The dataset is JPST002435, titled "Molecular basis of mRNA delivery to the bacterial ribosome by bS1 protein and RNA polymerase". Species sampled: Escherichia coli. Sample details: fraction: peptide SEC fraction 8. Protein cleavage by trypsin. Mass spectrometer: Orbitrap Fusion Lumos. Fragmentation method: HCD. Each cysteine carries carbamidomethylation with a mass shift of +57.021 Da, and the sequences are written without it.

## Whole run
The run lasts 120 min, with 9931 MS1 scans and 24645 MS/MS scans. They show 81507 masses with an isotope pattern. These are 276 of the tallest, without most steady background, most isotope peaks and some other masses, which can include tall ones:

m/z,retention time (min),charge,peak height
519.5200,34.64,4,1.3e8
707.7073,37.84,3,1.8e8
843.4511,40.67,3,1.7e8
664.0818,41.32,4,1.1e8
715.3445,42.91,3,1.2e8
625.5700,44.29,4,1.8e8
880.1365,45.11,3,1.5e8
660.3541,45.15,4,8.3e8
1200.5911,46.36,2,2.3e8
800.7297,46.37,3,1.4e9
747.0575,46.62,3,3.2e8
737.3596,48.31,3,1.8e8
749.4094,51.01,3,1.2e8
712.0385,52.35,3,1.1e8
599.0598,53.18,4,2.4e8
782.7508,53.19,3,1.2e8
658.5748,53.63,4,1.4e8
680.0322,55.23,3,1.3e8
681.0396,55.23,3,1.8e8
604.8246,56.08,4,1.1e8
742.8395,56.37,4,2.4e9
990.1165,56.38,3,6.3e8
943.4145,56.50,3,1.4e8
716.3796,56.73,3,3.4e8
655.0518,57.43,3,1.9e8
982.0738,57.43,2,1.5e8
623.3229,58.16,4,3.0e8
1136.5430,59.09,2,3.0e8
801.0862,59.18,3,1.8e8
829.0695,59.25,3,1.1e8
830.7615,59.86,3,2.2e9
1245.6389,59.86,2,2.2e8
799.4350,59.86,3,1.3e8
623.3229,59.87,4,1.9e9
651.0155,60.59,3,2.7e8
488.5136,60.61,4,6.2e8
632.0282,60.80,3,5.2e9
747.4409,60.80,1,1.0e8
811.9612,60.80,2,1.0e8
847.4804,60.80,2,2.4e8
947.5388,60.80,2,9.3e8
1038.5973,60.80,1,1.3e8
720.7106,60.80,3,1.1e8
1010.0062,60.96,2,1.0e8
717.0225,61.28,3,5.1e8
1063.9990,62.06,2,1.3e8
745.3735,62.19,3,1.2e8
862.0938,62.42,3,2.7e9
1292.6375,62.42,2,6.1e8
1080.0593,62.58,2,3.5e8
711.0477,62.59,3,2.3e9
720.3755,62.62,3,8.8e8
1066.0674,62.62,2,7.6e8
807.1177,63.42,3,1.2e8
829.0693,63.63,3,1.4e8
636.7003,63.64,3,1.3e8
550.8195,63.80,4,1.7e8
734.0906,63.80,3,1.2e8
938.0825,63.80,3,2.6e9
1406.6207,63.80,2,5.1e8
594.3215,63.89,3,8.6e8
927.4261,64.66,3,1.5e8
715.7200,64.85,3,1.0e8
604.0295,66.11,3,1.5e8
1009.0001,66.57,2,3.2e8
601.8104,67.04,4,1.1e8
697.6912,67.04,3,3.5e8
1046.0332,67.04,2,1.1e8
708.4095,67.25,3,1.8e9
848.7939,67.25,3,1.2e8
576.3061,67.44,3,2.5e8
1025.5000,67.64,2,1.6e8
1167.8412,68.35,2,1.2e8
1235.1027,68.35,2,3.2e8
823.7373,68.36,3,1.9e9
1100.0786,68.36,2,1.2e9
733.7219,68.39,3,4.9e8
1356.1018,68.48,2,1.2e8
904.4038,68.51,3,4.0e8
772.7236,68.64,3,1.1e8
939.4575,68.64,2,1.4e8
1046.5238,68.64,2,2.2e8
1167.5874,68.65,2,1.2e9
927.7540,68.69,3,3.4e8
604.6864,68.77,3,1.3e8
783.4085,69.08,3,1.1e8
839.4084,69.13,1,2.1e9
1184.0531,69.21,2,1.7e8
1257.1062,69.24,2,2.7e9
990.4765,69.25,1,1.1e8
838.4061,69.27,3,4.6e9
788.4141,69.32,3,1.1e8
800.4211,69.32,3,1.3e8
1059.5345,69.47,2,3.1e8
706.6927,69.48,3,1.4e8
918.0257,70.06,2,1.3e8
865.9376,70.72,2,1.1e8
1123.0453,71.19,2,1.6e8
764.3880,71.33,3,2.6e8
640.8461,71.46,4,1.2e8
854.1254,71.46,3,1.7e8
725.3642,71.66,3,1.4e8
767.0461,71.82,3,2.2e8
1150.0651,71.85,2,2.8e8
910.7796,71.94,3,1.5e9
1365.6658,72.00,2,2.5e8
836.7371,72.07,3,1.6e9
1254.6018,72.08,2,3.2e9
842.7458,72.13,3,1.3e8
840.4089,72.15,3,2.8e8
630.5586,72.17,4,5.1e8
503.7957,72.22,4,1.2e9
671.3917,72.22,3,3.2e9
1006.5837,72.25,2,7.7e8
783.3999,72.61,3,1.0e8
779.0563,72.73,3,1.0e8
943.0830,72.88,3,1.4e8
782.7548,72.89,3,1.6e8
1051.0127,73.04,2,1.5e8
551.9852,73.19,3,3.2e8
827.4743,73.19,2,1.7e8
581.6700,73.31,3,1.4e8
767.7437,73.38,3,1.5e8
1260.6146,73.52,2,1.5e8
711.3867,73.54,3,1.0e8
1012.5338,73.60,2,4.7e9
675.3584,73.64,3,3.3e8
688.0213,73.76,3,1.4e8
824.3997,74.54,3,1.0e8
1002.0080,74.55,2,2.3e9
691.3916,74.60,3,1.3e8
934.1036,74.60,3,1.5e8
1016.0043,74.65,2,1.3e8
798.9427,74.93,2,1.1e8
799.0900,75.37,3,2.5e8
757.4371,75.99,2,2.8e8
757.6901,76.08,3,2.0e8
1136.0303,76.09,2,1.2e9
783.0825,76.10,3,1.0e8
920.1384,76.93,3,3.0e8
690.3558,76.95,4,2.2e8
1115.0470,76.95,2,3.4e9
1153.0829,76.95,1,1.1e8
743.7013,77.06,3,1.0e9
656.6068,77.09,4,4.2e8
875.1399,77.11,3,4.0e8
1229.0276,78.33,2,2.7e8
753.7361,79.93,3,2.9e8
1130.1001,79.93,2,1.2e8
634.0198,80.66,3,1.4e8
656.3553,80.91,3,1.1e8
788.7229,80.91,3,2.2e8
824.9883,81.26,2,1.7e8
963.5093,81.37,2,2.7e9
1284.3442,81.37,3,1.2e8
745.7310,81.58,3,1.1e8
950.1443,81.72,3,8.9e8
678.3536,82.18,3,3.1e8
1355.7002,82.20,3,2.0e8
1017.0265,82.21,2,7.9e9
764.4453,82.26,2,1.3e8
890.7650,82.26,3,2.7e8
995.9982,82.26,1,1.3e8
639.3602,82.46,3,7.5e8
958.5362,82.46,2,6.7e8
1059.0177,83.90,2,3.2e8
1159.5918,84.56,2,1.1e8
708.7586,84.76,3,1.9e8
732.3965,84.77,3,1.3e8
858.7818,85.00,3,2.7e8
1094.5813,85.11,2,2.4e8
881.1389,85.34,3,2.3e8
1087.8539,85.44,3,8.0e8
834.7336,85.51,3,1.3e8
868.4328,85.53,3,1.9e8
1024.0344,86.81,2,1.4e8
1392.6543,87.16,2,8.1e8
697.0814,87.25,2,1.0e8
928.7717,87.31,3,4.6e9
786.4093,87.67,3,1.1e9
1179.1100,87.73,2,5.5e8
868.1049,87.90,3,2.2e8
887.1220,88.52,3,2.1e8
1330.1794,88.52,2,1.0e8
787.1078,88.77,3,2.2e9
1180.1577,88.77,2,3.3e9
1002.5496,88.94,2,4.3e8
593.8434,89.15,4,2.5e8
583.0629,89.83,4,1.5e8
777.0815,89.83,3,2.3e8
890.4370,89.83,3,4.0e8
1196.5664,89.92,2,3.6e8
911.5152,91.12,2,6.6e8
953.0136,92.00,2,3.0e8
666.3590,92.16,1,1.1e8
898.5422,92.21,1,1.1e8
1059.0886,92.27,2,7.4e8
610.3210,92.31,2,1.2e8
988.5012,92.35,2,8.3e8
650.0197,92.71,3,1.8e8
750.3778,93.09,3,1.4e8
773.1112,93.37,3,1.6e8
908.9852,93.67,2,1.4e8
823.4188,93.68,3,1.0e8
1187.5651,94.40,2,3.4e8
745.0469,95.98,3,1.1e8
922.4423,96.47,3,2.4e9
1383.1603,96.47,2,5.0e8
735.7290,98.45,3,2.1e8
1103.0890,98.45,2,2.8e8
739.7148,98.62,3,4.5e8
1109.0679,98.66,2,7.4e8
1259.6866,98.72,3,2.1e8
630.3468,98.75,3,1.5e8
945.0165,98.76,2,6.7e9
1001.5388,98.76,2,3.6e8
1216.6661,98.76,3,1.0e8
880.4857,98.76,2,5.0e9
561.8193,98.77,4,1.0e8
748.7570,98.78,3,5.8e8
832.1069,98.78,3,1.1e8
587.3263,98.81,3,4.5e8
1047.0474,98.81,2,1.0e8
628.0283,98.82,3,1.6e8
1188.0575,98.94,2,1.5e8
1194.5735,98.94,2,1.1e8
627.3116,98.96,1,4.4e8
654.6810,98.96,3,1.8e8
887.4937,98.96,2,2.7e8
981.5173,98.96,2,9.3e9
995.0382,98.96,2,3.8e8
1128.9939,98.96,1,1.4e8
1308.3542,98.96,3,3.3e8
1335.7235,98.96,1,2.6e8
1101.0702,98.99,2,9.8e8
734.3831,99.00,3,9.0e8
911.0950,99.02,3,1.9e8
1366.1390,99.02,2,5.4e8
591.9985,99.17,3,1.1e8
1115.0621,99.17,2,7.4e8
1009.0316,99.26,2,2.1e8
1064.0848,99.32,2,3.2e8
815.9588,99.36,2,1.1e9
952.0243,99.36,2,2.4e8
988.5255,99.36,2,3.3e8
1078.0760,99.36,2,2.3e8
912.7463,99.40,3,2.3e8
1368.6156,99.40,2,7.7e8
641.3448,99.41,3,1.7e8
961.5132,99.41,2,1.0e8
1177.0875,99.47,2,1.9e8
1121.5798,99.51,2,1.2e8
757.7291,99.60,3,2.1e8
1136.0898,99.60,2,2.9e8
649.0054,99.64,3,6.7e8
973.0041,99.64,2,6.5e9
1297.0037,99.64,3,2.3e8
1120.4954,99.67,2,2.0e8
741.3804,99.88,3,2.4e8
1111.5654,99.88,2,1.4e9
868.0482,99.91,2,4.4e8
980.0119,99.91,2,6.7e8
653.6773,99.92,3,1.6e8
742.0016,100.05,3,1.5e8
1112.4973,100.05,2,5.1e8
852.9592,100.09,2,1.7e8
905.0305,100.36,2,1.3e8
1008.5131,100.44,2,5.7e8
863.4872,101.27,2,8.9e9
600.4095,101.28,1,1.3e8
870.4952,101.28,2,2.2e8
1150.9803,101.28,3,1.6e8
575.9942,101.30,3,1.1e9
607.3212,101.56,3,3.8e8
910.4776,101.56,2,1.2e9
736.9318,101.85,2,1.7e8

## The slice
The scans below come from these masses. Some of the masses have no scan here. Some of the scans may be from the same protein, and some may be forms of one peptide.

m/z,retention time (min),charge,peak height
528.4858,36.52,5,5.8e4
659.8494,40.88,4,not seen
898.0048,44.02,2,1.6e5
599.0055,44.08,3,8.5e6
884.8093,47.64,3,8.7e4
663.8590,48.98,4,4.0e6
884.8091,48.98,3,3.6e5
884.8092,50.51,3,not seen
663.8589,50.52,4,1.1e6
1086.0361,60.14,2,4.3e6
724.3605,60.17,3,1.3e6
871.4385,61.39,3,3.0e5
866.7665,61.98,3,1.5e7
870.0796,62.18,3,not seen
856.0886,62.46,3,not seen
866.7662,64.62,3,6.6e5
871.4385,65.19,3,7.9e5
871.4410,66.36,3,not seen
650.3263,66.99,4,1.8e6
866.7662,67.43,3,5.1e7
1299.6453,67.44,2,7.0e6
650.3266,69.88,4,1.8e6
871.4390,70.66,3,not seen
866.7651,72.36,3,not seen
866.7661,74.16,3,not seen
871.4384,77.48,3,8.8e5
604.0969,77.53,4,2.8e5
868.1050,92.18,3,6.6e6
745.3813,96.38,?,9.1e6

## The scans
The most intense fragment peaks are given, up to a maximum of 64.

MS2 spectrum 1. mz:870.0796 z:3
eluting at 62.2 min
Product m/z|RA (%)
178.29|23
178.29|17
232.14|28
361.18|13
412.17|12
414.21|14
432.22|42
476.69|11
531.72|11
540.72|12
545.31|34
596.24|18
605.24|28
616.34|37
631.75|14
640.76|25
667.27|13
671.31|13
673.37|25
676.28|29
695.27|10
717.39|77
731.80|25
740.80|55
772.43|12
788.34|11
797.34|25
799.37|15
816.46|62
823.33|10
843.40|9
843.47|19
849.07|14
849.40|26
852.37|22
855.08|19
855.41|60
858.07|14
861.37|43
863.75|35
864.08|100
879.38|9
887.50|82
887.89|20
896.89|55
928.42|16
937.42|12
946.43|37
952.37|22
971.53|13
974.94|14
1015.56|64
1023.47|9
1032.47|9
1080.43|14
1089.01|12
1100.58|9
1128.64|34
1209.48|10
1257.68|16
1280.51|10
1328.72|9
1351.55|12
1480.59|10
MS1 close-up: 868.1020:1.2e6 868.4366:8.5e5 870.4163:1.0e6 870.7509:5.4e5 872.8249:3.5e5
Labelled peaks: 232.14 -> y2, 361.18 -> y3, 432.22 -> y4, 545.31 -> y5, 616.34 -> y6, 717.39 -> y7, 816.46 -> y8, 887.50 -> y9, 1015.56 -> y10, 1128.64 -> y11, 1257.68 -> y12, 1328.72 -> y13, 414.21 -> b3, 671.31 -> b5, 799.37 -> b6, 952.37 -> b7, 476.69 -> b7(2+), 1080.43 -> b8, 540.72 -> b8(2+), 1209.48 -> b9, 605.24 -> b9(2+), 1280.51 -> b10, 640.76 -> b10(2+), 1351.55 -> b11, 676.28 -> b11(2+), 1480.59 -> b12, 740.80 -> b12(2+), 797.34 -> b13(2+), 861.37 -> b14(2+), 896.89 -> b15(2+), 946.43 -> b16(2+), 1032.47 -> b18(2+), 1089.01 -> b19(2+), 531.72 -> b8-18(2+), 596.24 -> b9-18(2+), 631.75 -> b10-18(2+), 667.27 -> b11-18(2+), 731.80 -> b12-18(2+), 788.34 -> b13-18(2+), 852.37 -> b14-18(2+), 887.89 -> b15-18(2+), 937.42 -> b16-18(2+), 1023.47 -> b18-18(2+), 864.08 -> p-18(3+)
Assignment: ERQEQQEQEAAELQAVTAIAEGR + an aluminium ion in place of three protons (+23.958 Da) (site open) - probable

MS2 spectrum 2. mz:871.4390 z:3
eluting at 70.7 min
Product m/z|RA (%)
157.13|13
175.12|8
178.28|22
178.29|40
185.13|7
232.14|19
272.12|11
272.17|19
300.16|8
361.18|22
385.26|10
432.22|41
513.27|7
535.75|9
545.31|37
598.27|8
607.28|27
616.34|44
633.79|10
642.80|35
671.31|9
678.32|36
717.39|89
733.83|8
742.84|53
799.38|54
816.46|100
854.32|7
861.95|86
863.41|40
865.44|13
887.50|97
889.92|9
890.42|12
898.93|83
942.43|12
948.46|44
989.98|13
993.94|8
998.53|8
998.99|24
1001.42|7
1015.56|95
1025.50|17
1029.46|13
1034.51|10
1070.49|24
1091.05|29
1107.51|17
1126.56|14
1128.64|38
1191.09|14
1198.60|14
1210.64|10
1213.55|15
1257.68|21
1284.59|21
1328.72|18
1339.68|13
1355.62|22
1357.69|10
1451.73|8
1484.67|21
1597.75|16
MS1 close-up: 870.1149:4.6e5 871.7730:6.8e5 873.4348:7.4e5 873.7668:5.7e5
Compared with scan 1, the neutral mass is about 4.08 Da heavier. Shared peaks include scan 1's y6, y7, y8, y9, y10, y11, y12 and y13. Shifted by that mass, divided by the ion's charge: that scan's b9 to 1213.55, b9(2+) to 607.28, b10 to 1284.59, b10(2+) to 642.80, b11 to 1355.62.
Labelled peaks: 175.12 -> y1, 232.14 -> y2, 361.18 -> y3, 432.22 -> y4, 545.31 -> y5, 616.34 -> y6, 717.39 -> y7, 816.46 -> y8, 887.50 -> y9, 1015.56 -> y10, 1128.64 -> y11, 1257.68 -> y12, 1328.72 -> y13, 671.31 -> b5, 799.38 -> b6, 942.43 -> b7, 1070.49 -> b8, 535.75 -> b8(2+), 1213.55 -> b9, 607.28 -> b9(2+), 1284.59 -> b10, 642.80 -> b10(2+), 1355.62 -> b11, 678.32 -> b11(2+), 1484.67 -> b12, 742.84 -> b12(2+), 1597.75 -> b13, 863.41 -> b14(2+), 898.93 -> b15(2+), 948.46 -> b16(2+), 998.99 -> b17(2+), 1034.51 -> b18(2+), 1091.05 -> b19(2+), 1126.56 -> b20(2+), 1191.09 -> b21(2+), 998.53 -> y10-17, 598.27 -> b9-18(2+), 633.79 -> b10-18(2+), 733.83 -> b12-18(2+), 889.92 -> b15-18(2+), 890.42 -> b15-17(2+), 989.98 -> b17-18(2+), 1025.50 -> b18-18(2+), 865.44 -> p-18(3+), 157.13 -> internal-AI-28, 185.13 -> internal-AI, 272.12 -> internal-QE[Methyl]
Assignment: ERQEQQE[Methyl]QE[Methyl]AAELQAVTAIAEGR - likely

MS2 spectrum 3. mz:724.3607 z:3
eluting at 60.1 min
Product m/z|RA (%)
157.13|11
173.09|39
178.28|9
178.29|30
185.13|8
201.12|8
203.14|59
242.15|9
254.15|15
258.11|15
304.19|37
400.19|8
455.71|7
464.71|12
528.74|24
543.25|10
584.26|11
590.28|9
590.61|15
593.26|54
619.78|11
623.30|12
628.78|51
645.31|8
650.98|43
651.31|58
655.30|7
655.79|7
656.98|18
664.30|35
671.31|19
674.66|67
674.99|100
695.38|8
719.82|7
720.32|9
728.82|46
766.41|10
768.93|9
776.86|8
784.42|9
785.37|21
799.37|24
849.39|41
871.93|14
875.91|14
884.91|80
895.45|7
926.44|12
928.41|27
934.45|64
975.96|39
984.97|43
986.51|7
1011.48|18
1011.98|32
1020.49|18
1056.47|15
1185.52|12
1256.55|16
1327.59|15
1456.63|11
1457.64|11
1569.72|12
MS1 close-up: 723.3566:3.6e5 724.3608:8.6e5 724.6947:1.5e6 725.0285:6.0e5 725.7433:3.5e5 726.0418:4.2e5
Labelled peaks: 203.14 -> y2, 304.19 -> y3, 543.25 -> b4, 671.31 -> b5, 799.37 -> b6, 400.19 -> b6(2+), 928.41 -> b7, 464.71 -> b7(2+), 1056.47 -> b8, 528.74 -> b8(2+), 1185.52 -> b9, 593.26 -> b9(2+), 1256.55 -> b10, 628.78 -> b10(2+), 1327.59 -> b11, 664.30 -> b11(2+), 1456.63 -> b12, 728.82 -> b12(2+), 1569.72 -> b13, 785.37 -> b13(2+), 849.39 -> b14(2+), 884.91 -> b15(2+), 934.45 -> b16(2+), 984.97 -> b17(2+), 1020.49 -> b18(2+), 185.13 -> y2-18, 455.71 -> b7-18(2+), 584.26 -> b9-18(2+), 619.78 -> b10-18(2+), 655.30 -> b11-18(2+), 655.79 -> b11-17(2+), 719.82 -> b12-18(2+), 720.32 -> b12-17(2+), 776.86 -> b13-17(2+), 875.91 -> b15-18(2+), 975.96 -> b17-18(2+), 1011.48 -> b18-18(2+), 1011.98 -> b18-17(2+), 173.09 -> internal-TA, 201.12 -> internal-VT, 242.15 -> internal-LQ, 258.11 -> internal-QE, 1457.64 -> b12 13C
Assignment: ERQEQQEQEAAELQAVTAI - confident

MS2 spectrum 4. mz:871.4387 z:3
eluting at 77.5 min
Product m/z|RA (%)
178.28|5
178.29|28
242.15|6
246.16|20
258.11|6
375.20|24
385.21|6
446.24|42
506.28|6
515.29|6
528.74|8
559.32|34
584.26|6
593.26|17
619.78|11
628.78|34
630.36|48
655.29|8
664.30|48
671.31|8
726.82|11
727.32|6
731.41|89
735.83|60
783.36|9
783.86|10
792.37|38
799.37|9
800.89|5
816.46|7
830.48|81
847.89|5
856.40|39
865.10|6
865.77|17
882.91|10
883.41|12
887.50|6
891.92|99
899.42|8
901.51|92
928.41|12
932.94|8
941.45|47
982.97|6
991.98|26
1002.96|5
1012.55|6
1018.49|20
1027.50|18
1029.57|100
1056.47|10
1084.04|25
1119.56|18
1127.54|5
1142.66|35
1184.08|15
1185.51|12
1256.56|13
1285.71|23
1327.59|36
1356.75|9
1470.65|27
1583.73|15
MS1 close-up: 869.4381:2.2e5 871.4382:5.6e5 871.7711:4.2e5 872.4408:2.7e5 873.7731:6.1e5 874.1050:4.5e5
Relative to scan 3, the neutral mass is about 441.23 Da heavier. The peaks in common include scan 3's b8, b8(2+), b9, b9(2+), b10, b10(2+), b11 and b11(2+).
Labelled peaks: 246.16 -> y2, 375.20 -> y3, 446.24 -> y4, 559.32 -> y5, 630.36 -> y6, 731.41 -> y7, 830.48 -> y8, 901.51 -> y9, 1029.57 -> y10, 515.29 -> y10(2+), 1142.66 -> y11, 1285.71 -> y12, 1356.75 -> y13, 671.31 -> b5, 799.37 -> b6, 928.41 -> b7, 1056.47 -> b8, 528.74 -> b8(2+), 1185.51 -> b9, 593.26 -> b9(2+), 1256.56 -> b10, 628.78 -> b10(2+), 1327.59 -> b11, 664.30 -> b11(2+), 1470.65 -> b12, 735.83 -> b12(2+), 1583.73 -> b13, 792.37 -> b13(2+), 856.40 -> b14(2+), 891.92 -> b15(2+), 941.45 -> b16(2+), 991.98 -> b17(2+), 1027.50 -> b18(2+), 1084.04 -> b19(2+), 1119.56 -> b20(2+), 1184.08 -> b21(2+), 1012.55 -> y10-17, 506.28 -> y10-18(2+), 584.26 -> b9-18(2+), 619.78 -> b10-18(2+), 655.29 -> b11-18(2+), 726.82 -> b12-18(2+), 727.32 -> b12-17(2+), 783.36 -> b13-18(2+), 783.86 -> b13-17(2+), 847.89 -> b14-17(2+), 882.91 -> b15-18(2+), 883.41 -> b15-17(2+), 932.94 -> b16-17(2+), 982.97 -> b17-18(2+), 1018.49 -> b18-18(2+), 865.77 -> p-17(3+), 242.15 -> internal-LQ, 258.11 -> internal-QE, 385.21 -> internal-E[Methyl]LQ
Assignment: ERQEQQEQEAAE[Methyl]LQAVTAIAEGR[Methyl] - possible or ERQEQQEQEAAE[Methyl]LQAVTAIAE[Methyl]GR - unlikely
Same sequence; the site is what is uncertain.

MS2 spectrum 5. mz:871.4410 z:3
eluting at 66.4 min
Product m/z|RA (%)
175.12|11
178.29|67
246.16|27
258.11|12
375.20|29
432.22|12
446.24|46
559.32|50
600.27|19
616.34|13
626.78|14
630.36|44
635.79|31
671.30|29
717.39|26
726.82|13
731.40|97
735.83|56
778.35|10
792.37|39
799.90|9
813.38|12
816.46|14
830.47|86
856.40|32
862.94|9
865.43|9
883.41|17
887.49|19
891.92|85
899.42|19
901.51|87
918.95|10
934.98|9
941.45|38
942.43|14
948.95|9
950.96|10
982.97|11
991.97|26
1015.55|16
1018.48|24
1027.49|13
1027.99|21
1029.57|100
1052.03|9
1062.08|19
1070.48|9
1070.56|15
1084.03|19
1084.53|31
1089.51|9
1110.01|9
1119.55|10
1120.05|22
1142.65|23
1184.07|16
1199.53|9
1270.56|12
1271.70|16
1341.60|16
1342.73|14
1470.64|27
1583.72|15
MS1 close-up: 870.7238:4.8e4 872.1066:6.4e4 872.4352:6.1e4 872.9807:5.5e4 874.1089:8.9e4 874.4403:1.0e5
Labelled peaks: 175.12 -> y1, 375.20 -> y3, 446.24 -> y4, 559.32 -> y5, 630.36 -> y6, 731.40 -> y7, 830.47 -> y8, 901.51 -> y9, 1029.57 -> y10, 1142.65 -> y11, 1271.70 -> y12, 1342.73 -> y13, 813.38 -> b6, 942.43 -> b7, 1070.48 -> b8, 1199.53 -> b9, 600.27 -> b9(2+), 1270.56 -> b10, 635.79 -> b10(2+), 1341.60 -> b11, 671.30 -> b11(2+), 1470.64 -> b12, 735.83 -> b12(2+), 1583.72 -> b13, 792.37 -> b13(2+), 856.40 -> b14(2+), 891.92 -> b15(2+), 941.45 -> b16(2+), 991.97 -> b17(2+), 1027.49 -> b18(2+), 1084.03 -> b19(2+), 1119.55 -> b20(2+), 1084.53 -> y20-17(2+), 626.78 -> b10-18(2+), 726.82 -> b12-18(2+), 883.41 -> b15-17(2+), 982.97 -> b17-18(2+), 1018.48 -> b18-18(2+), 865.43 -> p-18(3+), 258.11 -> internal-QE, 1027.99 -> b18(2+) 13C, 1120.05 -> b20(2+) 13C
Assignment: E[Methyl]RQEQQEQEAAELQAVTAIAE[Methyl]GR - unlikely or ERQE[Methyl]QQEQEAAELQAVTAIAE[Methyl]GR - unlikely or ER[Methyl]QEQQEQEAAELQAVTAIAE[Methyl]GR - unlikely
Same sequence; the site is what is uncertain.

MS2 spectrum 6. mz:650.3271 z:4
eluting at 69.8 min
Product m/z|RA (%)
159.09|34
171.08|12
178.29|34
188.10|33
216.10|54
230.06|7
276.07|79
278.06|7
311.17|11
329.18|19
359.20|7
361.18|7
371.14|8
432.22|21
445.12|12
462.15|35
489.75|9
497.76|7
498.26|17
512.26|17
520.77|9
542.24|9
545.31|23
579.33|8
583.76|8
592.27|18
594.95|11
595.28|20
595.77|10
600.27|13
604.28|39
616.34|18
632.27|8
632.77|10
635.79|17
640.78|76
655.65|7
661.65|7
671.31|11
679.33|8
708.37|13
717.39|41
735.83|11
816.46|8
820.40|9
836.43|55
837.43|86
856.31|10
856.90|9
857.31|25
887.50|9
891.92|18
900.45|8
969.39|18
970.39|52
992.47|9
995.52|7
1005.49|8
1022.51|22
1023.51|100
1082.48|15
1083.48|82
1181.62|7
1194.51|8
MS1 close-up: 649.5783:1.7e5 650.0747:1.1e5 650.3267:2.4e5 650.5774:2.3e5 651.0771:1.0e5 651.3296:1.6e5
Labelled peaks: 361.18 -> y3, 432.22 -> y4, 545.31 -> y5, 616.34 -> y6, 717.39 -> y7, 359.20 -> y7(2+), 816.46 -> y8, 887.50 -> y9, 671.31 -> b5, 600.27 -> b9(2+), 635.79 -> b10(2+), 735.83 -> b12(2+), 891.92 -> b15(2+)
Assignment: ERQEQQEQE[Methyl]AAELQAVTAIAEGR - unlikely or ERQEQQE[Methyl]QEAAELQAVTAIAEGR - unlikely or E[Methyl]RQEQQEQEAAELQAVTAIAEGR - unlikely or ERQE[Methyl]QQEQEAAELQAVTAIAEGR - unlikely
Same sequence; the site is what is uncertain.

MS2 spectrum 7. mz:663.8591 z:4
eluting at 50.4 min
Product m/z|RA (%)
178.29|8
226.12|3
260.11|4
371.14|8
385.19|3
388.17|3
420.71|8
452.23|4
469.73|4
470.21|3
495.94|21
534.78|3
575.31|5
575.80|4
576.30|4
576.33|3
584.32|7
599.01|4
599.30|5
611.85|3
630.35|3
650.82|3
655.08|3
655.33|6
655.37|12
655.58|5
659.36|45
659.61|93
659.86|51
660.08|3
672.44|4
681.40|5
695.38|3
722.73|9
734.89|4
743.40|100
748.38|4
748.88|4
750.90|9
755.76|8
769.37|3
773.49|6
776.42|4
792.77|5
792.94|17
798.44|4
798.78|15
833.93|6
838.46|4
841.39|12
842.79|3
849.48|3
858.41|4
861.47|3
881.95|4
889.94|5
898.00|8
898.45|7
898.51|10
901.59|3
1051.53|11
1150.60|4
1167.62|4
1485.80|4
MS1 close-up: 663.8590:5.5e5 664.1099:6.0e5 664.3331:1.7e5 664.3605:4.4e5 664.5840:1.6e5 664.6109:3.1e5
Labelled peaks: none
Assignment: no peptide assigned

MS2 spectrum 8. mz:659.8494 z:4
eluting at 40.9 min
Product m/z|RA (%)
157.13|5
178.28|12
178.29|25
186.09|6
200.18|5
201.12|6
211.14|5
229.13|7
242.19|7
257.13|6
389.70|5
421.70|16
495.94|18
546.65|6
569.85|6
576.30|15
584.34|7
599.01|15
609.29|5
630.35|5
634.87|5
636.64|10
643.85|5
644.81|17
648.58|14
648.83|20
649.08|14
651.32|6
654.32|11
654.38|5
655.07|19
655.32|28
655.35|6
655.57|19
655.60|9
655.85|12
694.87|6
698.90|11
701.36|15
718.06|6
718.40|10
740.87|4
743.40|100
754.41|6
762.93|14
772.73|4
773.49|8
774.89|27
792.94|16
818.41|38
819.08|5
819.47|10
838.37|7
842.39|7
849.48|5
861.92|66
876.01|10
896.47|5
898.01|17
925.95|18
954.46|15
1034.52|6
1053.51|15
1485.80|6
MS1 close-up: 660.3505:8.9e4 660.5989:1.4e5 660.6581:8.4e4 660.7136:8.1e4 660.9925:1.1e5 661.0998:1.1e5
Labelled peaks: 773.49 -> y7, 630.35 -> y11(2+), 694.87 -> y12(2+), 1485.80 -> y13, 743.40 -> y13(2+), 495.94 -> y13(3+), 792.94 -> y14(2+), 849.48 -> y15(2+), 898.01 -> y16(2+), 599.01 -> y16(3+), 842.39 -> b8, 421.70 -> b8(2+), 576.30 -> b11(2+), 1034.52 -> b10-18, 643.85 -> p-64(4+), 655.35 -> p-18(4+), 655.60 -> p-17(4+), 655.85 -> p-17(4+) 13C
Assignment: QM[Oxidation]QVGGKD[Dehydrated]PLVPEENDKTTVIALR - unlikely

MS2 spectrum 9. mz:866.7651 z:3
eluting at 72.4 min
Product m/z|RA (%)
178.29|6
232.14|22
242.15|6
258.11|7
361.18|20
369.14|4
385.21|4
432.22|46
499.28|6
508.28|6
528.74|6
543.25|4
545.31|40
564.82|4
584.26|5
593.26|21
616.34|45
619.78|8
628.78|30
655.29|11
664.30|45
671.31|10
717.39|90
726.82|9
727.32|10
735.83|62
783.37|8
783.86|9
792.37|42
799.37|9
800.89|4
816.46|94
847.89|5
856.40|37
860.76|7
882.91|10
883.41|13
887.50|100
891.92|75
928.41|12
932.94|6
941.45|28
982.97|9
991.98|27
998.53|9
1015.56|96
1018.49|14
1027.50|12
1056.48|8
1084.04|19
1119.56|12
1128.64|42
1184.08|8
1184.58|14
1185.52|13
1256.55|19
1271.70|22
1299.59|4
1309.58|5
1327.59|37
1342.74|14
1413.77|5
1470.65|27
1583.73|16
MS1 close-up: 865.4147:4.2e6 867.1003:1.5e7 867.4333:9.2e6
Relative to scan 1, the neutral mass is about 9.94 Da lighter. Recurring here: that scan's y4, y5, y6, y7, y8, y9, y10 and y11. Moved by the same mass, divided by the ion's charge: scan 1's b12 to 1470.65, b12(2+) to 735.83, b13(2+) to 792.37, b14(2+) to 856.40, b15(2+) to 891.92.
Labelled peaks: 232.14 -> y2, 361.18 -> y3, 432.22 -> y4, 545.31 -> y5, 616.34 -> y6, 717.39 -> y7, 816.46 -> y8, 887.50 -> y9, 1015.56 -> y10, 508.28 -> y10(2+), 1128.64 -> y11, 564.82 -> y11(2+), 1271.70 -> y12, 1342.74 -> y13, 1413.77 -> y14, 543.25 -> b4, 671.31 -> b5, 799.37 -> b6, 928.41 -> b7, 1056.48 -> b8, 528.74 -> b8(2+), 1185.52 -> b9, 593.26 -> b9(2+), 1256.55 -> b10, 628.78 -> b10(2+), 1327.59 -> b11, 664.30 -> b11(2+), 1470.65 -> b12, 735.83 -> b12(2+), 1583.73 -> b13, 792.37 -> b13(2+), 856.40 -> b14(2+), 891.92 -> b15(2+), 941.45 -> b16(2+), 991.98 -> b17(2+), 1027.50 -> b18(2+), 1084.04 -> b19(2+), 1119.56 -> b20(2+), 1184.08 -> b21(2+), 998.53 -> y10-17, 499.28 -> y10-18(2+), 584.26 -> b9-18(2+), 619.78 -> b10-18(2+), 1309.58 -> b11-18, 655.29 -> b11-18(2+), 726.82 -> b12-18(2+), 727.32 -> b12-17(2+), 783.37 -> b13-18(2+), 783.86 -> b13-17(2+), 847.89 -> b14-17(2+), 882.91 -> b15-18(2+), 883.41 -> b15-17(2+), 932.94 -> b16-17(2+), 982.97 -> b17-18(2+), 1018.49 -> b18-18(2+), 1299.59 -> a11, 860.76 -> p-18(3+), 242.15 -> internal-LQ, 258.11 -> internal-QE, 385.21 -> internal-E[Methyl]LQ, 1184.58 -> b21(2+) 13C
Assignment: ERQEQQEQEAAE[Methyl]LQAVTAIAEGR - probable

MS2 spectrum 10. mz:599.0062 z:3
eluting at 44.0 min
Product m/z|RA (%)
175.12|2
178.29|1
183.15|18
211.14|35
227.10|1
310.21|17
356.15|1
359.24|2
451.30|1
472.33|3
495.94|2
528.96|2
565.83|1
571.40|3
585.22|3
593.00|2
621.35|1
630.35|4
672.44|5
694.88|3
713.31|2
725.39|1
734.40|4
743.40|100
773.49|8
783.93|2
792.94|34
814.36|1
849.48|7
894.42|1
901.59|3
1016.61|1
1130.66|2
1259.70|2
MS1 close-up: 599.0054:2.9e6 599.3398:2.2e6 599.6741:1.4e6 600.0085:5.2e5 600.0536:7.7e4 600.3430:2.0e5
Labelled peaks: 175.12 -> y1, 359.24 -> y3, 472.33 -> y4, 571.40 -> y5, 672.44 -> y6, 773.49 -> y7, 901.59 -> y8, 451.30 -> y8(2+), 1016.61 -> y9, 1130.66 -> y10, 565.83 -> y10(2+), 1259.70 -> y11, 630.35 -> y11(2+), 694.88 -> y12(2+), 743.40 -> y13(2+), 495.94 -> y13(3+), 792.94 -> y14(2+), 528.96 -> y14(3+), 849.48 -> y15(2+), 211.14 -> b2, 310.21 -> b3, 894.42 -> b8, 621.35 -> y11-18(2+), 734.40 -> y13-18(2+), 783.93 -> y14-18(2+), 183.15 -> a2, 593.00 -> p-18(3+), 227.10 -> internal-PE, 356.15 -> internal-PEE, 585.22 -> internal-PEEND, 713.31 -> internal-PEENDK
Assignment: PLVPEENDKTTVIALR - confident

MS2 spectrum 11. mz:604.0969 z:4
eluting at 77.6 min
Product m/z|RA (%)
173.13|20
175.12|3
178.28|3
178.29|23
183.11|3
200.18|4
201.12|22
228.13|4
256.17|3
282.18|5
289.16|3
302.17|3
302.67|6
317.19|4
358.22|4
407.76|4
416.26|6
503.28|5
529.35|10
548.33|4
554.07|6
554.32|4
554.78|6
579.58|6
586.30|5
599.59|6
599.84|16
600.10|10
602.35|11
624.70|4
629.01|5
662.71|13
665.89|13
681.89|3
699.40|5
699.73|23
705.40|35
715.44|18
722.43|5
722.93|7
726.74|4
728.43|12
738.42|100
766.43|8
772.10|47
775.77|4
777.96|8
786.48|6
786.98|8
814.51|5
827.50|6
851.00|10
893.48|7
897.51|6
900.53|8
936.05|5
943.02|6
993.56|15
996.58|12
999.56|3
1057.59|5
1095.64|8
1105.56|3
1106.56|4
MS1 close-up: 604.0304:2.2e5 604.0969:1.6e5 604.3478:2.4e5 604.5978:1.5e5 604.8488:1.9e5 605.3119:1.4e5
Labelled peaks: 175.12 -> y1, 317.19 -> y3, 416.26 -> y4, 529.35 -> y5, 665.89 -> y12(2+), 722.43 -> y13(2+), 786.48 -> y14(2+), 851.00 -> y15(2+), 900.53 -> y16(2+), 936.05 -> y17(2+), 993.56 -> y18(2+), 662.71 -> y18(3+), 1057.59 -> y19(2+), 705.40 -> y19(3+), 738.42 -> y20(3+), 554.07 -> y20(4+), 772.10 -> y21(3+), 201.12 -> b2, 893.48 -> b16(2+), 943.02 -> b17(2+), 629.01 -> b17(3+), 999.56 -> b18(2+), 699.73 -> b19(3+), 777.96 -> y14-17(2+), 183.11 -> b2-18, 282.18 -> b3-18, 173.13 -> a2, 599.59 -> p-18(4+), 599.84 -> p-17(4+), 228.13 -> internal-VQ, 554.32 -> y20(4+) 13C, 600.10 -> p-17(4+) 13C, 722.93 -> y13(2+) 13C, 786.98 -> y14(2+) 13C
Assignment: VTVQDAVEKIGNRFDLVLVAAR - confident

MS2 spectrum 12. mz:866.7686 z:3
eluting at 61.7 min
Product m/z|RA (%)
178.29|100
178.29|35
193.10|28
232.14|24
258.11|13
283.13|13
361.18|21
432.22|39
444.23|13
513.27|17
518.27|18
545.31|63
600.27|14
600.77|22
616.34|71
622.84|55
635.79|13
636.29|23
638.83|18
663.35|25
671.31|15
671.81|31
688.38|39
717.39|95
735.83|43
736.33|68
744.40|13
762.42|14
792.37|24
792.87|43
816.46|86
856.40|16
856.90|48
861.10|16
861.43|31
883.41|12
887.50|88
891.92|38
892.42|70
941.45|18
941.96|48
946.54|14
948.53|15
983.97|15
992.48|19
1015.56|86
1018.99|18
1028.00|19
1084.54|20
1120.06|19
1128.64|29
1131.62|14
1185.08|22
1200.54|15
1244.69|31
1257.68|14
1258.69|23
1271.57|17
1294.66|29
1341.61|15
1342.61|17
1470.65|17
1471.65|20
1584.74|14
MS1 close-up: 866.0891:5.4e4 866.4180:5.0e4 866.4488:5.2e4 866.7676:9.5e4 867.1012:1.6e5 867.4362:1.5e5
Labelled peaks: 232.14 -> y2, 361.18 -> y3, 432.22 -> y4, 545.31 -> y5, 616.34 -> y6, 717.39 -> y7, 816.46 -> y8, 887.50 -> y9, 1015.56 -> y10, 1128.64 -> y11, 1257.68 -> y12, 671.31 -> b5, 600.27 -> b9(2+), 635.79 -> b10(2+), 1341.61 -> b11, 1470.65 -> b12, 735.83 -> b12(2+), 792.37 -> b13(2+), 856.40 -> b14(2+), 891.92 -> b15(2+), 941.45 -> b16(2+), 1084.54 -> y20-17(2+), 883.41 -> b15-17(2+), 1018.99 -> b18-17(2+), 861.10 -> p-17(3+), 258.11 -> internal-QE, 736.33 -> b12(2+) 13C, 792.87 -> b13(2+) 13C, 861.43 -> p-17(3+) 13C, 892.42 -> b15(2+) 13C, 1342.61 -> b11 13C, 1471.65 -> b12 13C
Assignment: ERQEQQE[Methyl]QEAAELQAVTAIAEGR - unlikely or ERQEQQEQE[Methyl]AAELQAVTAIAEGR - unlikely or E[Methyl]RQEQQEQEAAELQAVTAIAEGR - unlikely or ERQE[Methyl]QQEQEAAELQAVTAIAEGR - unlikely
Same sequence; the site is what is uncertain.

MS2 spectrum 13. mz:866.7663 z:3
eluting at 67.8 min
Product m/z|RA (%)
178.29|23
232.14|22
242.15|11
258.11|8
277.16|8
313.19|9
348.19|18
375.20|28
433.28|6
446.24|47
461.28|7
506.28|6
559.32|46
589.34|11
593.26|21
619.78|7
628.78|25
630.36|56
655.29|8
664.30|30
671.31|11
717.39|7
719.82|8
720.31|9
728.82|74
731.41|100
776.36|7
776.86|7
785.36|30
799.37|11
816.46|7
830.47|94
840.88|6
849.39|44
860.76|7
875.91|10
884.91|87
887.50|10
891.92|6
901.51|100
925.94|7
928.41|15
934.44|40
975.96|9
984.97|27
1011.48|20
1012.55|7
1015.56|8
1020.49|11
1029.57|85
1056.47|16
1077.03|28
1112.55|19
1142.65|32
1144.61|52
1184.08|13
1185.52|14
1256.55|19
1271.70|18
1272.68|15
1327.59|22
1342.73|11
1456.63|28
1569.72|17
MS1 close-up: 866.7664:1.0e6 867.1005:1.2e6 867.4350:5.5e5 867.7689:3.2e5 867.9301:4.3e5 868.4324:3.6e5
The same precursor as scan 9, but 5 min earlier. A modification may sit on another residue here, which would move the fragments between the two sites. Shared peaks include that scan's b10, b10(2+), b11, b11(2+), b21(2+), y2, y12 and y13.
Labelled peaks: 232.14 -> y2, 375.20 -> y3, 446.24 -> y4, 559.32 -> y5, 630.36 -> y6, 731.41 -> y7, 830.47 -> y8, 901.51 -> y9, 1029.57 -> y10, 1142.65 -> y11, 1271.70 -> y12, 1342.73 -> y13, 671.31 -> b5, 799.37 -> b6, 928.41 -> b7, 1056.47 -> b8, 1185.52 -> b9, 593.26 -> b9(2+), 1256.55 -> b10, 628.78 -> b10(2+), 1327.59 -> b11, 664.30 -> b11(2+), 1456.63 -> b12, 728.82 -> b12(2+), 1569.72 -> b13, 785.36 -> b13(2+), 849.39 -> b14(2+), 884.91 -> b15(2+), 934.44 -> b16(2+), 984.97 -> b17(2+), 1020.49 -> b18(2+), 1077.03 -> b19(2+), 1112.55 -> b20(2+), 1184.08 -> b21(2+), 1012.55 -> y10-17, 506.28 -> y10-18(2+), 619.78 -> b10-18(2+), 655.29 -> b11-18(2+), 719.82 -> b12-18(2+), 720.31 -> b12-17(2+), 776.36 -> b13-18(2+), 776.86 -> b13-17(2+), 840.88 -> b14-17(2+), 875.91 -> b15-18(2+), 925.94 -> b16-17(2+), 975.96 -> b17-18(2+), 1011.48 -> b18-18(2+), 860.76 -> p-18(3+), 242.15 -> internal-LQ, 258.11 -> internal-QE, 313.19 -> internal-LQA
Assignment: ERQEQQEQEAAELQAVTAIAE[Methyl]GR - probable

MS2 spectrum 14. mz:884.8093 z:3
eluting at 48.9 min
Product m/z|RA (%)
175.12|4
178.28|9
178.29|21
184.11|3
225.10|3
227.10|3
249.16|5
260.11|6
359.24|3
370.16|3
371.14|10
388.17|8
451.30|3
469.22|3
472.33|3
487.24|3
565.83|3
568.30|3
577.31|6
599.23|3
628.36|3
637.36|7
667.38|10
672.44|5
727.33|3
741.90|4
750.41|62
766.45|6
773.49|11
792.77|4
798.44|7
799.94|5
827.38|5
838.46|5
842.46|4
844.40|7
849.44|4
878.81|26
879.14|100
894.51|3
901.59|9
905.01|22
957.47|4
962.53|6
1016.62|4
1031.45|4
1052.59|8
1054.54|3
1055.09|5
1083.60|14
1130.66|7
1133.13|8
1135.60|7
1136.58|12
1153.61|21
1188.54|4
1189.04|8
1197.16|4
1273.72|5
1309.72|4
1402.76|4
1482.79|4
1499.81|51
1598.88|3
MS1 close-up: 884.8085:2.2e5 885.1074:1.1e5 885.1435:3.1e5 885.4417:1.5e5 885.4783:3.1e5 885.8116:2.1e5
Against scan 10, the neutral mass is about 857.41 Da heavier. Shared peaks include that scan's y4, y6, y7, y8, y8(2+), y9, y10 and y10(2+).
Labelled peaks: 175.12 -> y1, 359.24 -> y3, 472.33 -> y4, 672.44 -> y6, 773.49 -> y7, 901.59 -> y8, 451.30 -> y8(2+), 1016.62 -> y9, 1130.66 -> y10, 565.83 -> y10(2+), 1273.72 -> y11, 637.36 -> y11(2+), 1402.76 -> y12, 1499.81 -> y13, 750.41 -> y13(2+), 1598.88 -> y14, 799.94 -> y14(2+), 905.01 -> y16(2+), 962.53 -> y17(2+), 1055.09 -> y19(2+), 1083.60 -> y20(2+), 1133.13 -> y21(2+), 1197.16 -> y22(2+), 798.44 -> y22(3+), 260.11 -> b2, 388.17 -> b3, 487.24 -> b4, 844.40 -> b8, 1054.54 -> b10, 1153.61 -> b11, 577.31 -> b11(2+), 628.36 -> y11-18(2+), 1482.79 -> y13-17, 741.90 -> y13-17(2+), 370.16 -> b3-18, 371.14 -> b3-17, 469.22 -> b4-18, 827.38 -> b8-17, 1135.60 -> b11-18, 1136.58 -> b11-17, 568.30 -> b11-18(2+), 878.81 -> p-18(3+), 879.14 -> p-17(3+), 227.10 -> internal-PE, 599.23 -> internal-PEE[Methyl]ND, 727.33 -> internal-PEE[Methyl]NDK
Assignment: QMQVGGKDPLVPEE[Methyl]NDKTTVIALR - probable

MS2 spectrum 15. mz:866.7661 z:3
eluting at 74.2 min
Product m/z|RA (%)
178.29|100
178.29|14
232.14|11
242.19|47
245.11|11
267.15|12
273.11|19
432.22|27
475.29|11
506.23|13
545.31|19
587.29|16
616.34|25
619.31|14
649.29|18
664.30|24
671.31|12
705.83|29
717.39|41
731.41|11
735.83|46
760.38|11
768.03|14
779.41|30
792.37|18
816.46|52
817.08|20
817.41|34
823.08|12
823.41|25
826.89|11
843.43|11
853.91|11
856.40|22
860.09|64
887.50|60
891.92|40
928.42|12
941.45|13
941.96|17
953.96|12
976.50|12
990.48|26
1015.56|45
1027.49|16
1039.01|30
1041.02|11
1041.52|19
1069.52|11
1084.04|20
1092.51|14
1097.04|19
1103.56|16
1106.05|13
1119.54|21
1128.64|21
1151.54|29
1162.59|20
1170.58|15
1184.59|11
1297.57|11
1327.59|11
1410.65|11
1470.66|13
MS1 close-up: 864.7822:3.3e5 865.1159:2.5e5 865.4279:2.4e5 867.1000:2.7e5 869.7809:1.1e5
The same precursor as scan 13, but 6 min later. A modification may sit on another residue here, which would move the fragments between the two sites. Recurring here: scan 13's b5, b7, b11, b11(2+) and y2.
Labelled peaks: 232.14 -> y2, 432.22 -> y4, 545.31 -> y5, 616.34 -> y6, 717.39 -> y7, 816.46 -> y8, 887.50 -> y9, 1015.56 -> y10, 1128.64 -> y11, 671.31 -> b5, 928.42 -> b7, 1327.59 -> b11, 664.30 -> b11(2+), 1470.66 -> b12, 735.83 -> b12(2+), 792.37 -> b13(2+), 856.40 -> b14(2+), 891.92 -> b15(2+), 941.45 -> b16(2+), 1027.49 -> b18(2+), 1084.04 -> b19(2+), 941.96 -> b16(2+) 13C
Assignment: ERQEQQEQEAAE[Methyl]LQAVTAIAEGR - probable

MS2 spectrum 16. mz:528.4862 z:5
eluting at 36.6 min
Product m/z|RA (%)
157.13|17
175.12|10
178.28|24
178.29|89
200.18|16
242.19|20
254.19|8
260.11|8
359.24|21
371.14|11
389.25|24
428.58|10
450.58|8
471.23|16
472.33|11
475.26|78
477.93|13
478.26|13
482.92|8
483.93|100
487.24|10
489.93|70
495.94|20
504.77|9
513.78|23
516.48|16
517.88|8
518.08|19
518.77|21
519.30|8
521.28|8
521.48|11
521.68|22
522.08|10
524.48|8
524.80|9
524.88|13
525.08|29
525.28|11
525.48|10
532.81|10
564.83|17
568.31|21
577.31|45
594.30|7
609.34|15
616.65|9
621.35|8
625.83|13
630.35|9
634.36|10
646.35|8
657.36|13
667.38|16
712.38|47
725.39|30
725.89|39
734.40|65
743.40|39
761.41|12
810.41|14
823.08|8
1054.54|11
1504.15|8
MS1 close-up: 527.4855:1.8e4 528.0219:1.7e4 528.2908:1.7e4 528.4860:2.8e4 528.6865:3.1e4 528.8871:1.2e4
Compared with scan 14, the neutral mass is about 14.01 Da lighter. Shared peaks include scan 14's b2, b4, b10, b11(2+), y1, y3 and y4. Moved by the same mass, divided by the ion's charge: that scan's y11(2+) to 630.35, y13(2+) to 743.40.
Labelled peaks: 175.12 -> y1, 359.24 -> y3, 472.33 -> y4, 630.35 -> y11(2+), 743.40 -> y13(2+), 495.94 -> y13(3+), 260.11 -> b2, 487.24 -> b4, 471.23 -> b9(2+), 1054.54 -> b10, 577.31 -> b11(2+), 625.83 -> b12(2+), 621.35 -> y11-18(2+), 734.40 -> y13-18(2+), 371.14 -> b3-17, 518.77 -> b10-18(2+), 568.31 -> b11-18(2+), 524.88 -> p-18(5+), 525.08 -> p-17(5+), 525.28 -> p-17(5+) 13C, 525.48 -> p-17(5+) 13C2
Assignment: QMQVGGKDPLVPEENDKTTVIALR - probable

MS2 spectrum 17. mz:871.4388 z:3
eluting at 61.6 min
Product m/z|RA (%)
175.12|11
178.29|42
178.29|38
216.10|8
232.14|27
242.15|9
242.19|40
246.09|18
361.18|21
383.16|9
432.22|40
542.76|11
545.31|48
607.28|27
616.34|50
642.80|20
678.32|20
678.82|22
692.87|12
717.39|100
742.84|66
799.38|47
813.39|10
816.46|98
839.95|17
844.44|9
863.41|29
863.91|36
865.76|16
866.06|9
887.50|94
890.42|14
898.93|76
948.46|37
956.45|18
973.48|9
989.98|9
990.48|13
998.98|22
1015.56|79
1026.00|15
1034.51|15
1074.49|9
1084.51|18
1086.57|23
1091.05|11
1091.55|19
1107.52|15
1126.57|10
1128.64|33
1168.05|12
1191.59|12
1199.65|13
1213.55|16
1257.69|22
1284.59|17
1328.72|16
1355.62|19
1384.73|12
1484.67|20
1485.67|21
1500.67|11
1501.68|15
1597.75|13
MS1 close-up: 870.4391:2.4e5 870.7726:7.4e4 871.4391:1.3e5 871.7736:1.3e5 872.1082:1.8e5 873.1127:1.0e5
Labelled peaks: 175.12 -> y1, 232.14 -> y2, 361.18 -> y3, 432.22 -> y4, 545.31 -> y5, 616.34 -> y6, 717.39 -> y7, 816.46 -> y8, 887.50 -> y9, 1015.56 -> y10, 1128.64 -> y11, 1257.69 -> y12, 1328.72 -> y13, 813.39 -> b6, 956.45 -> b7, 1084.51 -> b8, 542.76 -> b8(2+), 1213.55 -> b9, 607.28 -> b9(2+), 1284.59 -> b10, 642.80 -> b10(2+), 1355.62 -> b11, 678.32 -> b11(2+), 1484.67 -> b12, 742.84 -> b12(2+), 1597.75 -> b13, 799.38 -> b13(2+), 863.41 -> b14(2+), 898.93 -> b15(2+), 948.46 -> b16(2+), 998.98 -> b17(2+), 1034.51 -> b18(2+), 1091.05 -> b19(2+), 1126.57 -> b20(2+), 890.42 -> b15-17(2+), 989.98 -> b17-18(2+), 990.48 -> b17-17(2+), 1026.00 -> b18-17(2+), 865.76 -> p-17(3+), 242.15 -> internal-LQ, 678.82 -> b11(2+) 13C, 863.91 -> b14(2+) 13C, 1091.55 -> b19(2+) 13C, 1485.67 -> b12 13C
Assignment: E[Methyl]RQEQQE[Methyl]QEAAELQAVTAIAEGR - unlikely or ERQE[Methyl]QQE[Methyl]QEAAELQAVTAIAEGR - unlikely or ER[Methyl]QEQQE[Methyl]QEAAELQAVTAIAEGR - unlikely
Same sequence; the site is what is uncertain.

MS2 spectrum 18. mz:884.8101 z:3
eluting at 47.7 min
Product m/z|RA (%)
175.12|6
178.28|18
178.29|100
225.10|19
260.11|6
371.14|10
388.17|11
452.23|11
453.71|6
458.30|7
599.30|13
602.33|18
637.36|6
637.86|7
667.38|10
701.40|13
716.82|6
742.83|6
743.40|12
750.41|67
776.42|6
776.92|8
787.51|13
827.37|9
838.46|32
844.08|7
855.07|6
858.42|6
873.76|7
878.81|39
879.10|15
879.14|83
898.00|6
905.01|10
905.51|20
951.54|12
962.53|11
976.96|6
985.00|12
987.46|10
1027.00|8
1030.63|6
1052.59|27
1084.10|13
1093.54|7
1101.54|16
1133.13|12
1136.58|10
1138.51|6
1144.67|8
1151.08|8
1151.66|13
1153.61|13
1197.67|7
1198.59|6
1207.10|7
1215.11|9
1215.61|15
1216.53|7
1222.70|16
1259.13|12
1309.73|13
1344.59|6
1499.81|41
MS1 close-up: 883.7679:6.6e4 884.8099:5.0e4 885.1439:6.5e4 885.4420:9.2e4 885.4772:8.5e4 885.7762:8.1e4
Labelled peaks: none
Assignment: none found

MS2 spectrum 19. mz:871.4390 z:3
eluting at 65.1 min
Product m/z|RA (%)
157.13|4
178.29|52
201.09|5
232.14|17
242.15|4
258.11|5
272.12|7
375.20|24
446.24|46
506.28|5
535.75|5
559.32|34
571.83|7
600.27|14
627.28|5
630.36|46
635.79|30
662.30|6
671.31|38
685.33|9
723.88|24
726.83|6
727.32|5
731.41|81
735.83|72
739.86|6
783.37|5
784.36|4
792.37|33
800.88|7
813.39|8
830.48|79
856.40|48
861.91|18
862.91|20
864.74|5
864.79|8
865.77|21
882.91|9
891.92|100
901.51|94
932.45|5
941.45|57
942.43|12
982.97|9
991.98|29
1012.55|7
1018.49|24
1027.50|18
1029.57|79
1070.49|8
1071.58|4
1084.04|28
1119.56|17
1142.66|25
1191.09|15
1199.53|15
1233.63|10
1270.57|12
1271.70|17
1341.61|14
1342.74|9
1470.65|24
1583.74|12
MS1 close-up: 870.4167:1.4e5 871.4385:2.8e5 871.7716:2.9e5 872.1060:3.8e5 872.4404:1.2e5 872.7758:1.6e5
Labelled peaks: 232.14 -> y2, 375.20 -> y3, 446.24 -> y4, 559.32 -> y5, 630.36 -> y6, 731.41 -> y7, 830.48 -> y8, 901.51 -> y9, 1029.57 -> y10, 1142.66 -> y11, 571.83 -> y11(2+), 1271.70 -> y12, 1342.74 -> y13, 685.33 -> b5, 813.39 -> b6, 942.43 -> b7, 1070.49 -> b8, 535.75 -> b8(2+), 1199.53 -> b9, 600.27 -> b9(2+), 1270.57 -> b10, 635.79 -> b10(2+), 1341.61 -> b11, 671.31 -> b11(2+), 1470.65 -> b12, 735.83 -> b12(2+), 1583.74 -> b13, 792.37 -> b13(2+), 856.40 -> b14(2+), 891.92 -> b15(2+), 941.45 -> b16(2+), 991.98 -> b17(2+), 1027.50 -> b18(2+), 1084.04 -> b19(2+), 1119.56 -> b20(2+), 1191.09 -> b21(2+), 1012.55 -> y10-17, 506.28 -> y10-18(2+), 627.28 -> b10-17(2+), 662.30 -> b11-18(2+), 726.83 -> b12-18(2+), 727.32 -> b12-17(2+), 783.37 -> b13-18(2+), 882.91 -> b15-18(2+), 932.45 -> b16-18(2+), 982.97 -> b17-18(2+), 1018.49 -> b18-18(2+), 865.77 -> p-17(3+), 201.09 -> internal-EA, 242.15 -> internal-LQ, 258.11 -> internal-QE, 272.12 -> internal-EAA
Assignment: E[Methyl]RQEQQEQEAAELQAVTAIAE[Methyl]GR - unlikely or ERQE[Methyl]QQEQEAAELQAVTAIAE[Methyl]GR - unlikely or ER[Methyl]QEQQEQEAAELQAVTAIAE[Methyl]GR - unlikely
Same sequence; the site is what is uncertain.

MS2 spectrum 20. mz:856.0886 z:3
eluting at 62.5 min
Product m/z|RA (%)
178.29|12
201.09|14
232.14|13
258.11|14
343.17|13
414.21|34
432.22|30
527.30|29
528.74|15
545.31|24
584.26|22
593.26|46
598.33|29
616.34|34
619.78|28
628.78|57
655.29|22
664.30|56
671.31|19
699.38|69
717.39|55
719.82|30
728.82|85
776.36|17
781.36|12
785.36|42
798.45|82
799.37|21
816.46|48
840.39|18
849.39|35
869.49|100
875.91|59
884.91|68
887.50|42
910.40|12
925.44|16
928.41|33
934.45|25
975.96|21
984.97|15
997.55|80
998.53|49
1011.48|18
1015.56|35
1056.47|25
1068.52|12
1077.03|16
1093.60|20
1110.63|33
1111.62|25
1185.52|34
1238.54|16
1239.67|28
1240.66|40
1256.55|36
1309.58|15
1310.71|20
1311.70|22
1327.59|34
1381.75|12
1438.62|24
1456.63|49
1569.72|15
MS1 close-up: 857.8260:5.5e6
Labelled peaks: none
Assignment: unknown

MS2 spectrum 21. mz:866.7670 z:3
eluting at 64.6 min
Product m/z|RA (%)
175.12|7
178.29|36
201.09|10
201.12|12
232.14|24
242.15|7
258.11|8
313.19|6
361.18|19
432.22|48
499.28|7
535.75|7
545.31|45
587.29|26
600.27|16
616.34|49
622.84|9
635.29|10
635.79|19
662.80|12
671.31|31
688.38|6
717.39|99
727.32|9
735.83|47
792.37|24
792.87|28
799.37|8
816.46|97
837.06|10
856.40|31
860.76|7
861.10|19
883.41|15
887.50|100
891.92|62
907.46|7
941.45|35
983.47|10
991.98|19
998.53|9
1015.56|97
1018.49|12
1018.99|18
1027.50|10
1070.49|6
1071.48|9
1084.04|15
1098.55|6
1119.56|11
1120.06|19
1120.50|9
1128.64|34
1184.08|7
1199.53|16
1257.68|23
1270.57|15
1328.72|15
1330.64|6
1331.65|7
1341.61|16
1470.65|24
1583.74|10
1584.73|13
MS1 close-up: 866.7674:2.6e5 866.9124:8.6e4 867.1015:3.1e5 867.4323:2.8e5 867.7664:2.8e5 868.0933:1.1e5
The same precursor as scan 13, but 3 min earlier. A modification may sit on another residue here, which would move the fragments between the two sites. The peaks in common include that scan's b5, b6, b21(2+) and y2.
Labelled peaks: 175.12 -> y1, 232.14 -> y2, 361.18 -> y3, 432.22 -> y4, 545.31 -> y5, 616.34 -> y6, 717.39 -> y7, 816.46 -> y8, 887.50 -> y9, 1015.56 -> y10, 1128.64 -> y11, 1257.68 -> y12, 1328.72 -> y13, 671.31 -> b5, 799.37 -> b6, 1070.49 -> b8, 535.75 -> b8(2+), 1199.53 -> b9, 600.27 -> b9(2+), 1270.57 -> b10, 635.79 -> b10(2+), 1341.61 -> b11, 1470.65 -> b12, 735.83 -> b12(2+), 1583.74 -> b13, 792.37 -> b13(2+), 856.40 -> b14(2+), 891.92 -> b15(2+), 941.45 -> b16(2+), 991.98 -> b17(2+), 1027.50 -> b18(2+), 1084.04 -> b19(2+), 1119.56 -> b20(2+), 1184.08 -> b21(2+), 998.53 -> y10-17, 499.28 -> y10-18(2+), 662.80 -> b11-17(2+), 727.32 -> b12-17(2+), 883.41 -> b15-17(2+), 983.47 -> b17-17(2+), 1018.49 -> b18-18(2+), 1018.99 -> b18-17(2+), 860.76 -> p-18(3+), 861.10 -> p-17(3+), 201.09 -> internal-EA, 201.12 -> internal-VT, 242.15 -> internal-LQ, 258.11 -> internal-QE, 313.19 -> internal-LQA, 792.87 -> b13(2+) 13C, 1120.06 -> b20(2+) 13C, 1584.73 -> b13 13C
Assignment: ERQEQQE[Methyl]QEAAELQAVTAIAEGR - likely

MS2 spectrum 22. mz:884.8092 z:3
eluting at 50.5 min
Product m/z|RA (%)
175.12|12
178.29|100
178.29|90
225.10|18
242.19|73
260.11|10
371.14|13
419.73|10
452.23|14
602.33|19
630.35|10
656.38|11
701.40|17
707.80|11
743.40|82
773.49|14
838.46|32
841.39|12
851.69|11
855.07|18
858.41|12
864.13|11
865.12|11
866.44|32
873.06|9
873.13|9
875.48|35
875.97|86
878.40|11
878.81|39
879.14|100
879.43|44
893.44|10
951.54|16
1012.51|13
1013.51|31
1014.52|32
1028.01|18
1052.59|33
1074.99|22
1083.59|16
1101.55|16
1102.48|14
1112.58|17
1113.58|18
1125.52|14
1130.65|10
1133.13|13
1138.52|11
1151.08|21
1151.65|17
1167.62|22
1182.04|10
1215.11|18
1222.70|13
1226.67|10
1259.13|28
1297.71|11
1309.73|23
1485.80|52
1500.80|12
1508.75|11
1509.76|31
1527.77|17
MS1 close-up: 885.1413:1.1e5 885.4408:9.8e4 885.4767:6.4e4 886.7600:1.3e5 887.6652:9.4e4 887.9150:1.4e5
Labelled peaks: none
Assignment: unassigned

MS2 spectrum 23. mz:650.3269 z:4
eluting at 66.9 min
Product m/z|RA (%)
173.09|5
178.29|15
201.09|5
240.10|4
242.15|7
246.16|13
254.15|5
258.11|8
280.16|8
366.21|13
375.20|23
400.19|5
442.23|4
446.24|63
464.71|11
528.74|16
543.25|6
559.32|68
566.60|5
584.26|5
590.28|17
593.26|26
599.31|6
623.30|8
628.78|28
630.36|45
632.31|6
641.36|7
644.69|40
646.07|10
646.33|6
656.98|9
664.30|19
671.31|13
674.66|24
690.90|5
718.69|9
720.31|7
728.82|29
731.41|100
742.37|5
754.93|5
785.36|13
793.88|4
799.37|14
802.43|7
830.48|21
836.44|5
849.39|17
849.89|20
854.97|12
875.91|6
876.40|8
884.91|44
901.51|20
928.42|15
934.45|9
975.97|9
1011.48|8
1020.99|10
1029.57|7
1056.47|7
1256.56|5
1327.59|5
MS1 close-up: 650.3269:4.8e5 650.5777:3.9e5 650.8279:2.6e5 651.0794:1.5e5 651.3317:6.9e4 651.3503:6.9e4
Labelled peaks: 246.16 -> y2, 375.20 -> y3, 446.24 -> y4, 559.32 -> y5, 280.16 -> y5(2+), 630.36 -> y6, 731.41 -> y7, 366.21 -> y7(2+), 830.48 -> y8, 901.51 -> y9, 1029.57 -> y10, 543.25 -> b4, 671.31 -> b5, 799.37 -> b6, 400.19 -> b6(2+), 928.42 -> b7, 464.71 -> b7(2+), 1056.47 -> b8, 528.74 -> b8(2+), 593.26 -> b9(2+), 1256.56 -> b10, 628.78 -> b10(2+), 1327.59 -> b11, 664.30 -> b11(2+), 728.82 -> b12(2+), 785.36 -> b13(2+), 849.39 -> b14(2+), 884.91 -> b15(2+), 934.45 -> b16(2+), 584.26 -> b9-18(2+), 720.31 -> b12-17(2+), 875.91 -> b15-18(2+), 876.40 -> b15-17(2+), 975.97 -> b17-18(2+), 1011.48 -> b18-18(2+), 646.07 -> p-17(4+), 173.09 -> internal-TA, 201.09 -> internal-EA, 240.10 -> internal-QE-18, 242.15 -> internal-LQ, 258.11 -> internal-QE, 442.23 -> internal-AELQ, 646.33 -> p-17(4+) 13C, 849.89 -> b14(2+) 13C
Assignment: ERQEQQEQEAAELQAVTAIAEGR[Methyl] - possible or ERQEQQEQEAAELQAVTAIAE[Methyl]GR - possible
Same sequence; the site is what is uncertain.

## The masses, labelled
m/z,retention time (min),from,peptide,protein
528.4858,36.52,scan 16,QMQVGGKDPLVPEENDKTTVIALR,rpoZ
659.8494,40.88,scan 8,QM[Oxidation]QVGGKD[Dehydrated]PLVPEENDKTTVIALR (only a guess),"rpoZ, if the peptide is right"
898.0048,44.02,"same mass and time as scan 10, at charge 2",PLVPEENDKTTVIALR,rpoZ
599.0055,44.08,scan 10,PLVPEENDKTTVIALR,rpoZ
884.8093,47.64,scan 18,unlabelled,-
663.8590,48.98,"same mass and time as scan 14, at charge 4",QMQVGGKDPLVPEE[Methyl]NDKTTVIALR,rpoZ
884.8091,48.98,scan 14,QMQVGGKDPLVPEE[Methyl]NDKTTVIALR,rpoZ
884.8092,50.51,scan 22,unlabelled,-
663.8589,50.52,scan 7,unlabelled,-
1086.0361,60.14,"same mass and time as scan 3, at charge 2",ERQEQQEQEAAELQAVTAI,rpoZ
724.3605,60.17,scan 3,ERQEQQEQEAAELQAVTAI,rpoZ
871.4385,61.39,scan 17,E[Methyl]RQEQQE[Methyl]QEAAELQAVTAIAEGR (only a guess),"rpoZ, if the peptide is right"
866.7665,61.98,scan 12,ERQEQQE[Methyl]QEAAELQAVTAIAEGR (only a guess),"rpoZ, if the peptide is right"
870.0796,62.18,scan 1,ERQEQQEQEAAELQAVTAIAEGR with an aluminium ion in place of three protons (+23.958 Da) (unlocalised),rpoZ
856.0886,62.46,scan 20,unlabelled,-
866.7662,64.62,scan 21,ERQEQQE[Methyl]QEAAELQAVTAIAEGR (uncertain),"rpoZ, if the peptide is right"
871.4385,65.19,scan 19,E[Methyl]RQEQQEQEAAELQAVTAIAE[Methyl]GR (site uncertain),rpoZ
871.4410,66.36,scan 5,E[Methyl]RQEQQEQEAAELQAVTAIAE[Methyl]GR (only a guess),"rpoZ, if the peptide is right"
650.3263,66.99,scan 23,ERQEQQEQEAAELQAVTAIAEGR[Methyl] (site uncertain),rpoZ
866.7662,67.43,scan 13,ERQEQQEQEAAELQAVTAIAE[Methyl]GR,rpoZ
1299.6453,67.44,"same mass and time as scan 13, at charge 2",ERQEQQEQEAAELQAVTAIAE[Methyl]GR,rpoZ
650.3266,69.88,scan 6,ERQEQQEQE[Methyl]AAELQAVTAIAEGR (only a guess),"rpoZ, if the peptide is right"
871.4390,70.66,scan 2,ERQEQQE[Methyl]QE[Methyl]AAELQAVTAIAEGR (uncertain),"rpoZ, if the peptide is right"
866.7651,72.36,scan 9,ERQEQQEQEAAE[Methyl]LQAVTAIAEGR,rpoZ
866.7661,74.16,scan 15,ERQEQQEQEAAE[Methyl]LQAVTAIAEGR,rpoZ
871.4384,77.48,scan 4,ERQEQQEQEAAE[Methyl]LQAVTAIAEGR[Methyl] (site uncertain),rpoZ
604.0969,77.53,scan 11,VTVQDAVEKIGNRFDLVLVAAR,rpoZ
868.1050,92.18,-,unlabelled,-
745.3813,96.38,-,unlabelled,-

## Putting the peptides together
- Scans 1, 3, 4, 9, 10, 11, 13, 14, 15, 16, 19 and 23: 5 peptides of DNA-directed RNA polymerase subunit omega (rpoZ, P0A802). These scans cover residues 4-25, 29-52 and 68-90 of its 91 residues. Scans 2, 5, 6, 8, 12, 17 and 21 may belong here too.